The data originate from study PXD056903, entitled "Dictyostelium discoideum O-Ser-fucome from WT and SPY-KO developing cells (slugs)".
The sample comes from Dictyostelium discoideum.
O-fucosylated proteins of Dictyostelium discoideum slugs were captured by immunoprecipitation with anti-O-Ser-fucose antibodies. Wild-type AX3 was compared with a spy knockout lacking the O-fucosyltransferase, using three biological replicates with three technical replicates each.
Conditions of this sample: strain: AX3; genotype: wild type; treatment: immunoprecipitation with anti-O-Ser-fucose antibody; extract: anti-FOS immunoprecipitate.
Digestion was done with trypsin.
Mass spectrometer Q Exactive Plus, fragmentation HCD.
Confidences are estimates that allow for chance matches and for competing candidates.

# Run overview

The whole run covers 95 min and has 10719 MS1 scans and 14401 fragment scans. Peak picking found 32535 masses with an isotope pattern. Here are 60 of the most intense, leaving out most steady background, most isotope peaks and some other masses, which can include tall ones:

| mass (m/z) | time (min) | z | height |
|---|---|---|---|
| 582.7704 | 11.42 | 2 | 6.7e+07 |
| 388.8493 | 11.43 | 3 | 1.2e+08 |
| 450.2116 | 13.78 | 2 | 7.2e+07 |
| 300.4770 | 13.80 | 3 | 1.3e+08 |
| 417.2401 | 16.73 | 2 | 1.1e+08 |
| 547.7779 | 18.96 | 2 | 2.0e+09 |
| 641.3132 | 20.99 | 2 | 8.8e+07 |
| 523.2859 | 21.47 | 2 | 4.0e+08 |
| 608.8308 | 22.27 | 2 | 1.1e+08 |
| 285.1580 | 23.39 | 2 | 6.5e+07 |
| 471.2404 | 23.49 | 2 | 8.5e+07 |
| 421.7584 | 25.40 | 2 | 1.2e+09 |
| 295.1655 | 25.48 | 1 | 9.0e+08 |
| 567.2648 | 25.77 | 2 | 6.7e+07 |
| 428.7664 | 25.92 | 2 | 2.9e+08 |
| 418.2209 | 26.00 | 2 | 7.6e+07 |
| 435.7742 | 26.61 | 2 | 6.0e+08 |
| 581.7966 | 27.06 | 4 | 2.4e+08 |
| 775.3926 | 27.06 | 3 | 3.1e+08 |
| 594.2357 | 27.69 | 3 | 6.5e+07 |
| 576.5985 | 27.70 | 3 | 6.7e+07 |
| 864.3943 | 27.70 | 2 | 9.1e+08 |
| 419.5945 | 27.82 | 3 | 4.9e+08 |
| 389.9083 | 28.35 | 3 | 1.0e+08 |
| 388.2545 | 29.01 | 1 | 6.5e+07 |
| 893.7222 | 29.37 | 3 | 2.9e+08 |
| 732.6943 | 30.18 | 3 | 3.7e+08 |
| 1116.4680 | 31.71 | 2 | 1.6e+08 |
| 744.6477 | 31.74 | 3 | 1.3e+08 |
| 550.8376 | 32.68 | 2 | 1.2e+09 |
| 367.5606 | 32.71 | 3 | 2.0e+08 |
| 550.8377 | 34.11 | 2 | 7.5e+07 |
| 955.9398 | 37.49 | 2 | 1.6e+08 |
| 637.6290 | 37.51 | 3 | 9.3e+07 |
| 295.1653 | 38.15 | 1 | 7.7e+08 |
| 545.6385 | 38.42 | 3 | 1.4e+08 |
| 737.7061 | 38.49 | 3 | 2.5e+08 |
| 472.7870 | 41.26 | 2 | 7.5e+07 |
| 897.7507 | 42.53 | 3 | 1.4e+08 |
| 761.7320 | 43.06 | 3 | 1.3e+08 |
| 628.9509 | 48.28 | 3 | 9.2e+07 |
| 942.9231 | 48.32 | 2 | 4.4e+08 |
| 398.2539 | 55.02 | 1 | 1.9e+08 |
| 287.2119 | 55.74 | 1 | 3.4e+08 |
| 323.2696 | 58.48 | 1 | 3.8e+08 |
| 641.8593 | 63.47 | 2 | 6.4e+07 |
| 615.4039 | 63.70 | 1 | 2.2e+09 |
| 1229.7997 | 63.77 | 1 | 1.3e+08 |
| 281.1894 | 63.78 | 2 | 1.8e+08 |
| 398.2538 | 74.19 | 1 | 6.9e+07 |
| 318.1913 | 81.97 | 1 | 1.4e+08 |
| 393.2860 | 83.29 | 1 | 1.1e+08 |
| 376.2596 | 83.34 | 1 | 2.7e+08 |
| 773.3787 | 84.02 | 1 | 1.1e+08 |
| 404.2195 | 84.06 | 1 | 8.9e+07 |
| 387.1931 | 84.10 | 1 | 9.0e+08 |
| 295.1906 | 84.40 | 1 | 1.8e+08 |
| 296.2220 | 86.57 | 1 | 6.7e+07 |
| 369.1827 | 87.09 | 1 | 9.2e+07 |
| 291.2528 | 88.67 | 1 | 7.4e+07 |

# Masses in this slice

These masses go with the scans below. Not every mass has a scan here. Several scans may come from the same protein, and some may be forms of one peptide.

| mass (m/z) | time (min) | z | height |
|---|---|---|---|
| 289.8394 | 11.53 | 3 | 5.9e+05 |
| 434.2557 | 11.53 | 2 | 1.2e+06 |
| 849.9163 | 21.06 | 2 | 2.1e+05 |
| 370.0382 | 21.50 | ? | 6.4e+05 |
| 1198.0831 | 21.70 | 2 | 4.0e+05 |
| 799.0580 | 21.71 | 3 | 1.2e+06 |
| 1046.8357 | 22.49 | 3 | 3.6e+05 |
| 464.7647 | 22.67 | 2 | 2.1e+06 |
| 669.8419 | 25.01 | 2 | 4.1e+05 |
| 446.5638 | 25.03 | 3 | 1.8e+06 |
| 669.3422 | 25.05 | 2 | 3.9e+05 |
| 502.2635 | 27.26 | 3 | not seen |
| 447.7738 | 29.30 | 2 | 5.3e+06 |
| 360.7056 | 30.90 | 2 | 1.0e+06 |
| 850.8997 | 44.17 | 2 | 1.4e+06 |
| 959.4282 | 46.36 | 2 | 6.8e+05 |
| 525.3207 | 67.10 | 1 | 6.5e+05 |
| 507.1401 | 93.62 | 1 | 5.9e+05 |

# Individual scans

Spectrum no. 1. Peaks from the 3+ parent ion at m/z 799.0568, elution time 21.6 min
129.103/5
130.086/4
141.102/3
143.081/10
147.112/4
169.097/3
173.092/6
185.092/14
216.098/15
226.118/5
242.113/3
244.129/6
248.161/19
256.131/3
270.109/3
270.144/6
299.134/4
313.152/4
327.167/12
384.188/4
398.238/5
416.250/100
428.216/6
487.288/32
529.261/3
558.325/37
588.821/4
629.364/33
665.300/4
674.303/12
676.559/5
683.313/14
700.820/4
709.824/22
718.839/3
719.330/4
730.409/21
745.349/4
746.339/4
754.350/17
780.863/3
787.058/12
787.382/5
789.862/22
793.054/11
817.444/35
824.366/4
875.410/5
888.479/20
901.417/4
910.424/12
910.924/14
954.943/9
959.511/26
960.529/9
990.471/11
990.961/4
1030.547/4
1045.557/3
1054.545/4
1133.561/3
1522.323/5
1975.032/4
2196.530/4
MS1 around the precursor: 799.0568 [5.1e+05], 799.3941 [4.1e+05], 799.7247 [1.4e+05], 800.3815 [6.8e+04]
Fragment matches: y1 +K 147.112, y2 +T 248.161, y4 +PA 416.250, y5 +A 487.288, y6 +A 558.325, y7 +A 629.364, y8 +T 730.409, y9 +S 817.444, y10 +A 888.479, y11 +A 959.511, y12 +A 1030.547, b2 +AA 143.081, b3 +T 244.129, y1-H2O 129.103, y1-NH3 130.086, y4-H2O 398.238, b3-H2O 226.118, b4-H2O 327.167, b5-H2O 428.216, b6-H2O 529.261, parent-H2O³⁺ 793.054, AP-CO internal 141.102, AP internal 169.097, AT internal 173.092, TN internal 216.098, PAT internal 270.144
Assignment: AATTTTNTDATTNTAAASTAAAPATK
Probability: 0.99

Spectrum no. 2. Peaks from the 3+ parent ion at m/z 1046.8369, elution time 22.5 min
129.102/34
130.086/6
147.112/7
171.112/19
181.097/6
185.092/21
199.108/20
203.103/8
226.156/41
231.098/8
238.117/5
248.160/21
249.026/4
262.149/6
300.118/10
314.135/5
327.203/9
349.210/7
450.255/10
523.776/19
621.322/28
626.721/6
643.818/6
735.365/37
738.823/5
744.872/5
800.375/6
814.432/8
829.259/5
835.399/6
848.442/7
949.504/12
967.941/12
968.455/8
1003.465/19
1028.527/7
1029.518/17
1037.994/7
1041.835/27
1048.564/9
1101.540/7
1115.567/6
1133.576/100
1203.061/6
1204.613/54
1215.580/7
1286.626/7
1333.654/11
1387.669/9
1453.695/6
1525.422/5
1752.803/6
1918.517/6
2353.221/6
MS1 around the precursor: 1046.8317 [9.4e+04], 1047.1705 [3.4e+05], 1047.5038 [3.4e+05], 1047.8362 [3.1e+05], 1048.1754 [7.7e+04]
Fragment matches: y1 +K 147.112, y2 +T 248.160, y3 +T 349.210, y4 +T 450.255, y6 +GN 621.322, y7 +N 735.365, y8 +L 848.442, y9 +T 949.504, y10²⁺ +P 523.776, y11 +S 1133.576, y12 +A 1204.613, y13 +E 1333.654, b2 +TP 199.108, b3 +K 327.203, b8 814.432, b11 +TGE 1101.540, b12 +N 1215.580, b13 +A 1286.626, b13²⁺ 643.818, b14 +T 1387.669, b15²⁺ +T 744.872, b19²⁺ 967.941, b20²⁺ +A 1003.465, y1-H2O 129.102, y1-NH3 130.086, y10-H2O 1028.527, y10-NH3 1029.518, y11-H2O 1115.567, b2-H2O 181.097, b16-H2O²⁺ 800.375, a2 171.112, SP internal 185.092, TT internal 203.103, PK internal 226.156, TE internal 231.098
Assignment: TPKPTSTTTGENATTESTEASPTLNGNTTTK
Probability: 0.99

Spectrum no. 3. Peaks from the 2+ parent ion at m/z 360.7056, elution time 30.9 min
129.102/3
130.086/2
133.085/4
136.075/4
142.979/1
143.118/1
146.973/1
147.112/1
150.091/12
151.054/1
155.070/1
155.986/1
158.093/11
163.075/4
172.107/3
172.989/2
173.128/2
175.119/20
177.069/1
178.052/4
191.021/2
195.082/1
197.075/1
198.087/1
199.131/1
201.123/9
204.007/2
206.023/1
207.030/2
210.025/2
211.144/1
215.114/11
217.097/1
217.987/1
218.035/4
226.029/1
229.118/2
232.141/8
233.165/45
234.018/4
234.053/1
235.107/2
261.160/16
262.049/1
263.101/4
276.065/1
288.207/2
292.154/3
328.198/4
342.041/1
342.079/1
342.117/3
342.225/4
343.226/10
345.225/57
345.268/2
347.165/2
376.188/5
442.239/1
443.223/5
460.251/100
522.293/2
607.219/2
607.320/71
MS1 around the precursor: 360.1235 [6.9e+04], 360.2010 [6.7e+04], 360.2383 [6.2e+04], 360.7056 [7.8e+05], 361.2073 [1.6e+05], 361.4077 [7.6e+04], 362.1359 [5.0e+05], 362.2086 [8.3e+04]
Fragment matches: no assignments
Assignment: unknown

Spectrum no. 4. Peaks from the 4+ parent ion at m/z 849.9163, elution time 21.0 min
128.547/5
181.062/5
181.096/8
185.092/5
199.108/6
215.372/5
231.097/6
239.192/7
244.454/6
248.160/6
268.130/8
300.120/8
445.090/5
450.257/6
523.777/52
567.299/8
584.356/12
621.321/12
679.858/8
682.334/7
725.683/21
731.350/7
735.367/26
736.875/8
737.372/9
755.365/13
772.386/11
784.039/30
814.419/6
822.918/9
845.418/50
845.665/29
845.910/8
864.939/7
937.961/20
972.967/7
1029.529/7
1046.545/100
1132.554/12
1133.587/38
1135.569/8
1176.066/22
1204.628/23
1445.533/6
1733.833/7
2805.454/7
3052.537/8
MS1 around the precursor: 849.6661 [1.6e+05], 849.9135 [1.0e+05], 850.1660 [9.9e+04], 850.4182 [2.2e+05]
Fragment matches: y2 +TK 248.160, y4 +TT 450.257, y6 +GN 621.321, y7 +N 735.367, y10 +PTL 1046.545, y10²⁺ 523.777, y11 +S 1133.587, y11²⁺ 567.299, y12 +A 1204.628, b5 584.356, b13²⁺ 679.858, b14²⁺ +N 736.875, b15²⁺ +A 772.386, b16²⁺ +T 822.918, b18²⁺ +TE 937.961, b21³⁺ +STE 731.350, b23³⁺ +AS 784.039, y10-NH3 1029.529, y17-H2O 1733.833, b17-NH3²⁺ 864.939, b19-NH3²⁺ 972.967, parent-NH3⁴⁺ 845.418, parent³⁺ 1132.554, TP-H2O internal 181.096, SP internal 185.092, TP internal 199.108, TE internal 231.097, b14²⁺ 13C 737.372, parent-NH3⁴⁺ 13C 845.665, parent-NH3⁴⁺ 13C2 845.910
Assignment: TRTPKPTSTTTGENATTESTEASPTLNGNTTTK with an M+1 precursor
Probability: 0.90

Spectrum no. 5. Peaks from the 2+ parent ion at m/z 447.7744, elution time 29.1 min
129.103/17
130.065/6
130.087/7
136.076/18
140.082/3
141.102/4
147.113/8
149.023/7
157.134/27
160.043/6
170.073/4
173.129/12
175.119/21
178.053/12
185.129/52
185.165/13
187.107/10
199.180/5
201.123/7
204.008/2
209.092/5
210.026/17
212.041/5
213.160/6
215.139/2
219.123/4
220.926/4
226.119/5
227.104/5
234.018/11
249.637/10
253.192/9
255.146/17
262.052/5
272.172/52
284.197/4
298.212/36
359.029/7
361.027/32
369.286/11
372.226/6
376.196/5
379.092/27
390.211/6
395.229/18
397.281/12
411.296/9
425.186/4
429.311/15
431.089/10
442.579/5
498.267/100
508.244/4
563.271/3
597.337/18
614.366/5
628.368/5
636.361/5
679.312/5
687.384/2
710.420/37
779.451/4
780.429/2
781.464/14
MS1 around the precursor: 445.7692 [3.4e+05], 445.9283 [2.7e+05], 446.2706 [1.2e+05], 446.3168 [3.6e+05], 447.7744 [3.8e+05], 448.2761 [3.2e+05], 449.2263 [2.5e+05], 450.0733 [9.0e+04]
Fragment matches: y1 +R 175.119, y2 +P 272.172, y4 +PE 498.267, y4²⁺ 249.637, y5 +V 597.337, y6 +L 710.420, y7 +A 781.464, b2 +IA 185.129, b3 +L 298.212, b4 +V 397.281, y2-NH3 255.146, a2 157.134, a4 369.286, LV-CO internal 185.165, PE-H2O internal 209.092, LV internal 213.160, PE internal 227.104, ALV internal 284.197
Assignment: IALVPEPR
Probability: 0.99

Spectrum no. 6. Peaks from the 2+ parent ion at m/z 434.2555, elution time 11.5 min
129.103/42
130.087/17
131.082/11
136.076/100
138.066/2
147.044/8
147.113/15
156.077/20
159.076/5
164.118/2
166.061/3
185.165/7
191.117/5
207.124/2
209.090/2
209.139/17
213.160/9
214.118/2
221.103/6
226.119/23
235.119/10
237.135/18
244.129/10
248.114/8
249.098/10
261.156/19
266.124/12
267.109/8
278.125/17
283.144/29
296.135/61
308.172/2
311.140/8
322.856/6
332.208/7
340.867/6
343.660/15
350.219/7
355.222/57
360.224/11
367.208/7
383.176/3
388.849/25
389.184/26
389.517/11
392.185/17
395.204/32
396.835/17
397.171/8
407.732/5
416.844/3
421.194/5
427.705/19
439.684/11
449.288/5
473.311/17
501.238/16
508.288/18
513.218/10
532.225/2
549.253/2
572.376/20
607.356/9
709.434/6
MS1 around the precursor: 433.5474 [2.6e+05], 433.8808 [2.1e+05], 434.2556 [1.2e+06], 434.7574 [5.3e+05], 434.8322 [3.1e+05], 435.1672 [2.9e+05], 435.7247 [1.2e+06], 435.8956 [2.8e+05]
Fragment matches: y1 +K 147.113, y2 +N 261.156, y3 +V 360.224, y4 +I 473.311, y5 +V 572.376, y6 +H 709.434, y6²⁺ 355.222, b2 +SA 159.076, b3 +H 296.135, b4 +V 395.204, b5 +I 508.288, b6 +V 607.356, y1-H2O 129.103, y1-NH3 130.087, y2-NH3 244.129, b3-H2O 278.125, a2 131.082, a4 367.208, AHV internal 308.172, HVI internal 350.219, HVIV internal 449.288
Assignment: SAHVIVNK
Probability: 0.99

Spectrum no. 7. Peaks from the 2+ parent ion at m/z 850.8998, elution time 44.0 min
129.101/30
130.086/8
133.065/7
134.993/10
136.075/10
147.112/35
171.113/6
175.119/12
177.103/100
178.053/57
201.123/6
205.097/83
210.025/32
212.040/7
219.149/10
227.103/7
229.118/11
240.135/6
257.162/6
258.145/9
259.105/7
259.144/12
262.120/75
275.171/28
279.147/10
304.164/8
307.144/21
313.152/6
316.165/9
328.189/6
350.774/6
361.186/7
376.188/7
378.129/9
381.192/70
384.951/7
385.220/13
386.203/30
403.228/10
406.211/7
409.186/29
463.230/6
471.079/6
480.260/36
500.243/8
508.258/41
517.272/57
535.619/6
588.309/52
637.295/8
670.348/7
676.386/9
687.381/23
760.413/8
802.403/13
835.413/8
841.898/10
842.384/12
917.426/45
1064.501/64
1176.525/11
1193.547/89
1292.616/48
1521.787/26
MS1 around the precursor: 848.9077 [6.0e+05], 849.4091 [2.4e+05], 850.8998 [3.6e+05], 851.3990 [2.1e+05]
Fragment matches: y1 +K 147.112, y2 +Q 275.171, y3 +Q 403.228, y4 +N 517.272, y5 +A 588.309, y6 +V 687.381, y7 +D 802.403, y8 +D 917.426, y9 +F 1064.501, y10 +E 1193.547, y11 +V 1292.616, b2 +GF 205.097, b3 +G 262.120, b4 +F 409.186, b5 +V 508.258, b6 +E 637.295, y1-H2O 129.101, y1-NH3 130.086, y2-H2O 257.162, y2-NH3 258.145, y3-H2O 385.220, y3-NH3 386.203, y4-NH3 500.243, y6-NH3 670.348, y10-NH3 1176.525, a2 177.103, a4 381.192, a5 480.260, parent-H2O²⁺ 841.898, parent-NH3²⁺ 842.384, VA internal 171.113, VE-CO internal 201.123, VE internal 229.118, GFV internal 304.164, FVE internal 376.188, FDD internal 378.129
Assignment: GFGFVEFDDVANQQK
Probability: 0.99

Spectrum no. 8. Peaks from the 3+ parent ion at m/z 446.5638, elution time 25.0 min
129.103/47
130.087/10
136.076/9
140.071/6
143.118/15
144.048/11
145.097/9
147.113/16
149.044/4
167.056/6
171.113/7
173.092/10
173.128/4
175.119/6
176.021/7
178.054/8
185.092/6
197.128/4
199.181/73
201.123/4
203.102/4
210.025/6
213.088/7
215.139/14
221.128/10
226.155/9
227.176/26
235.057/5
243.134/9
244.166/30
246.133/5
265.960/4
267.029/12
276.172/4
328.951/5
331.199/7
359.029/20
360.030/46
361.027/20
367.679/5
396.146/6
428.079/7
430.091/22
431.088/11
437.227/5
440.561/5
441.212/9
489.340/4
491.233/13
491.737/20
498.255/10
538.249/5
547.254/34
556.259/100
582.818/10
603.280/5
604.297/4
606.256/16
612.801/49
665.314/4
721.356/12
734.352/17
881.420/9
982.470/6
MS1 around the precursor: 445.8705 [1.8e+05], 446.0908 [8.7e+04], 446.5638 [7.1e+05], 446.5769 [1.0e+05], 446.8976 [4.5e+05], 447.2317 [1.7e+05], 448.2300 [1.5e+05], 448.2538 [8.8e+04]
Fragment matches: y1 +K 147.113, y2 +P 244.166, y3 +S 331.199, y4 +C[Carbamidomethyl] 491.233, y5 +D 606.256, y6 +K 734.352, y6²⁺ 367.679, y7 +F 881.420, y7²⁺ 441.212, y8 +T 982.470, y8²⁺ 491.737, y9²⁺ +E 556.259, y10²⁺ +L 612.801, b2 +LL 227.176, y1-H2O 129.103, y1-NH3 130.087, y2-H2O 226.155, y9-H2O²⁺ 547.254, a2 199.181, parent-H2O³⁺ 440.561, SP internal 185.092, LE-CO internal 215.139, LE internal 243.134, FK internal 276.172
Assignment: LLETFKDC[Carbamidomethyl]SPK
Probability: 0.99

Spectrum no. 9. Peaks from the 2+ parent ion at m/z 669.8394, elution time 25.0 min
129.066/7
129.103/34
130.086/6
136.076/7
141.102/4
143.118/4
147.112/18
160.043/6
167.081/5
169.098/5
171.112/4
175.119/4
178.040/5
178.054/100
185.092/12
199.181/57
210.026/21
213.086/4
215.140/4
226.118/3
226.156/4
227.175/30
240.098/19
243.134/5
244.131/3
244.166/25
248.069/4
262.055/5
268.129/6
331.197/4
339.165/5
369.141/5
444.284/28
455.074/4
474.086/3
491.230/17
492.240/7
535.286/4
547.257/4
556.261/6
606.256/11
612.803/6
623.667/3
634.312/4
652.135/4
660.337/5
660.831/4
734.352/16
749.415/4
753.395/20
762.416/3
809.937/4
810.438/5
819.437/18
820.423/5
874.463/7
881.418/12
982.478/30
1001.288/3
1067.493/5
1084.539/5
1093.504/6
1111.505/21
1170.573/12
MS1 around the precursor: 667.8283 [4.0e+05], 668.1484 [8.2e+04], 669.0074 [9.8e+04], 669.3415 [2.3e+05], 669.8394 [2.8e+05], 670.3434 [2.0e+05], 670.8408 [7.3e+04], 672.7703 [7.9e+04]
Fragment matches: y1 +K 147.112, y2 +P 244.166, y3 +S 331.197, y4 +C[Carbamidomethyl] 491.230, y5 +D 606.256, y6 +K 734.352, y7 +F 881.418, y8 +T 982.478, y9 +E 1111.505, y9²⁺ 556.261, y10²⁺ +L 612.803, b2 +LL 227.175, y1-H2O 129.103, y1-NH3 130.086, y2-H2O 226.156, y9-H2O 1093.504, y9-H2O²⁺ 547.257, a2 199.181, parent-H2O²⁺ 660.337, parent-NH3²⁺ 660.831
Assignment: LLETFKDC[Carbamidomethyl]SPK with an M+1 precursor
Probability: 0.90

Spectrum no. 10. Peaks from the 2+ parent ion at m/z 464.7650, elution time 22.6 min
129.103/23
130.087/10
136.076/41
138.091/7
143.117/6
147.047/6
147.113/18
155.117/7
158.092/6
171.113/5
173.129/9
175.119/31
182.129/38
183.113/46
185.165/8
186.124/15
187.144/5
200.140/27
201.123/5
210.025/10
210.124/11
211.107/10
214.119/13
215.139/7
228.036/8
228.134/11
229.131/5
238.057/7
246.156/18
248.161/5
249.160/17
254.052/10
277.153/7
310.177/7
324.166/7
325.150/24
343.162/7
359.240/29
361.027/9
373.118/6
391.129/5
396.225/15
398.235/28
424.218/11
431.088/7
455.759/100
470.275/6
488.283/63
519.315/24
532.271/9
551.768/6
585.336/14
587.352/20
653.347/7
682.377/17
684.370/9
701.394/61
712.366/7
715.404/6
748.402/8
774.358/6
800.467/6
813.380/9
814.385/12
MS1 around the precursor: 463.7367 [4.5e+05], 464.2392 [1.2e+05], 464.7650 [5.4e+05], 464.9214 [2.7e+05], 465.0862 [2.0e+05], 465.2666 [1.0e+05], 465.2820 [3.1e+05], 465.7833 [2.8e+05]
Fragment matches: y1 +R 175.119, y2 +A 246.156, y3 +I 359.240, y4 +E 488.283, y5 +V 587.352, y6 +N 701.394, y7 +V 800.467, b2 +QV 228.134, y1-NH3 158.092, y2-NH3 229.131, y4-H2O 470.275, y6-NH3 684.370, b2-H2O 210.124, b2-NH3 211.107, b3-H2O 324.166, b3-NH3 325.150, b4-NH3 424.218, a2 200.140, parent-H2O²⁺ 455.759, VN-CO internal 186.124, VN internal 214.119, NVE internal 343.162
Assignment: QVNVEIAR
Probability: 0.99

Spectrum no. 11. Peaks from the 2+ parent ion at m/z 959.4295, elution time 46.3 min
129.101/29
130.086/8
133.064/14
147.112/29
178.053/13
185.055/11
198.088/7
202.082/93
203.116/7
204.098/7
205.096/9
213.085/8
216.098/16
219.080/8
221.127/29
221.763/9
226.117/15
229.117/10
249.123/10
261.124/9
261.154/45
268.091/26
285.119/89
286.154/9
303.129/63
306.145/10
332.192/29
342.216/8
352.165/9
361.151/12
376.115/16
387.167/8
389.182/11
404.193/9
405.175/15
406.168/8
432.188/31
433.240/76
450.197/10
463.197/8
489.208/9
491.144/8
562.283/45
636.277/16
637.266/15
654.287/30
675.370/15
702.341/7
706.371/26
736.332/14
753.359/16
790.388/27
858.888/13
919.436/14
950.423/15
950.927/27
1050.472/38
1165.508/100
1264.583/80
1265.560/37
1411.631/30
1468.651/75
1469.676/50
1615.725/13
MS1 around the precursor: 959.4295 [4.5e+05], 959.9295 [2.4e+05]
Fragment matches: y1 +K 147.112, y2 +N 261.154, y3 +A 332.192, y4 +T 433.240, y5 +E 562.283, y6 +L 675.370, y7 +D 790.388, y8 +E 919.436, y9 +M 1050.472, y10 +D 1165.508, y11 +V 1264.583, y12 +F 1411.631, y13 +G 1468.651, y14 +F 1615.725, y15²⁺ +T 858.888, b2 +SN 202.082, b3 +T 303.129, b4 +F 450.197, b6 +GF 654.287, b7 +V 753.359, y1-H2O 129.101, y1-NH3 130.086, b2-NH3 185.055, b3-H2O 285.119, b4-H2O 432.188, b5-H2O 489.208, b6-H2O 636.277, b6-NH3 637.266, b7-NH3 736.332, parent-H2O²⁺ 950.423, parent-NH3²⁺ 950.927, NT-H2O internal 198.088, FG internal 205.096, NT internal 216.098, TF-CO internal 221.127, DL internal 229.117, TF internal 249.123, TFG internal 306.145, FGF internal 352.165, DME internal 376.115, DMED internal 491.144
Assignment: SNTFGFVDMEDLETANK
Probability: 0.99

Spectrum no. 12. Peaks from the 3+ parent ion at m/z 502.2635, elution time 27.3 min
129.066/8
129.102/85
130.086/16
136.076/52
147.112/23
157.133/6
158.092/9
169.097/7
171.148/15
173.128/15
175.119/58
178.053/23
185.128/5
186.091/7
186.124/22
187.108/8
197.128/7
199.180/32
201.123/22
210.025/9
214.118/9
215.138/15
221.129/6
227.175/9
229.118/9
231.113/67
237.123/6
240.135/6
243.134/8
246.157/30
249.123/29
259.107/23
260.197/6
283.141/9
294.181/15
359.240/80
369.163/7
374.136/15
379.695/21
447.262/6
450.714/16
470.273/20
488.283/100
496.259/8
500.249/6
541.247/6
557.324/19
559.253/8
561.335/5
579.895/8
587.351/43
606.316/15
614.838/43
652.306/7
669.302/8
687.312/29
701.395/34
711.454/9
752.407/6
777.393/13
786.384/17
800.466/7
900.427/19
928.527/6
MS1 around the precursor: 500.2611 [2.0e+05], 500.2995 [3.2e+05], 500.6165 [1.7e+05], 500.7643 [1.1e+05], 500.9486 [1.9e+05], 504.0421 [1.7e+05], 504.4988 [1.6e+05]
Against scan 10, the neutral mass is about 576.25 Da heavier. Shared peaks include that scan's y1, y2, y3, y4, y5, y6 and y7.
Fragment matches: y1 +R 175.119, y2 +A 246.157, y3 +I 359.240, y4 +E 488.283, y5 +V 587.351, y5²⁺ 294.181, y6 +N 701.395, y7 +V 800.466, y8 +Q 928.527, y10²⁺ +GK 557.324, y11²⁺ +D 614.838, y1-NH3 158.092, y4-H2O 470.273, b2-H2O 259.107, b3-H2O 374.136, b5-H2O 559.253, b6-H2O 687.312, b7-H2O 786.384, b8-H2O 900.427, b8-H2O²⁺ 450.714, b9-H2O²⁺ 500.249, a2 249.123, parent-H2O³⁺ 496.259, IA-CO internal 157.133, IA internal 185.128, GK internal 186.124, VE-CO internal 201.123, VN internal 214.118, EI-CO internal 215.138, VE internal 229.118, EI internal 243.134
Assignment: EFDGKQVNVEIAR
Probability: 0.99

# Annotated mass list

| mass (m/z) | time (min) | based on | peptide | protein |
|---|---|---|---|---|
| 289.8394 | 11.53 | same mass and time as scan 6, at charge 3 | SAHVIVNK | RNA-binding region RNP-1 domain-containing protein (Q54Q30) |
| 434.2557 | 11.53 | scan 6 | SAHVIVNK | RNA-binding region RNP-1 domain-containing protein (Q54Q30) |
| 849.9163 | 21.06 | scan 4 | TRTPKPTSTTTGENATTESTEASPTLNGNTTTK with an M+1 precursor | RNA-binding region RNP-1 domain-containing protein (Q54Q30) |
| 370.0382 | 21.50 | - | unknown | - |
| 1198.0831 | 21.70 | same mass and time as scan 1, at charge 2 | AATTTTNTDATTNTAAASTAAAPATK | RNA-binding region RNP-1 domain-containing protein (Q54Q30) |
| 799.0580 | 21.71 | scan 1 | AATTTTNTDATTNTAAASTAAAPATK | RNA-binding region RNP-1 domain-containing protein (Q54Q30) |
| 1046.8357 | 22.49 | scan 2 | TPKPTSTTTGENATTESTEASPTLNGNTTTK | RNA-binding region RNP-1 domain-containing protein (Q54Q30) |
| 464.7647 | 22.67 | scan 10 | QVNVEIAR | RNA-binding region RNP-1 domain-containing protein (Q54Q30) |
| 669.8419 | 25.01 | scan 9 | LLETFKDC[Carbamidomethyl]SPK with an M+1 precursor | RNA-binding region RNP-1 domain-containing protein (Q54Q30) |
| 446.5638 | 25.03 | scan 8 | LLETFKDC[Carbamidomethyl]SPK | RNA-binding region RNP-1 domain-containing protein (Q54Q30) |
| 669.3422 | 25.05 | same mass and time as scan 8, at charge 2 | LLETFKDC[Carbamidomethyl]SPK | RNA-binding region RNP-1 domain-containing protein (Q54Q30) |
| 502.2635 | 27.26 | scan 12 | EFDGKQVNVEIAR | RNA-binding region RNP-1 domain-containing protein (Q54Q30) |
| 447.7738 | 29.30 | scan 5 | IALVPEPR | RNA-binding region RNP-1 domain-containing protein (Q54Q30) |
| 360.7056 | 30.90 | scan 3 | unknown | - |
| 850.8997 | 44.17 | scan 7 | GFGFVEFDDVANQQK | RNA-binding region RNP-1 domain-containing protein (Q54Q30) |
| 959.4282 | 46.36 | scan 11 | SNTFGFVDMEDLETANK | RNA-binding region RNP-1 domain-containing protein (Q54Q30) |
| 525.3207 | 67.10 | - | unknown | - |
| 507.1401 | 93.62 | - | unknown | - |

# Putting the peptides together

- Scans 1, 2, 4, 5, 6, 7, 8, 9, 10, 11 and 12: 10 peptides of RNA-binding region RNP-1 domain-containing protein (DDB_G0284167, Q54Q30). These scans cover residues 55-71, 80-92, 108-140, 153-178, 216-234, 241-255 and 273-280 of its 293 residues.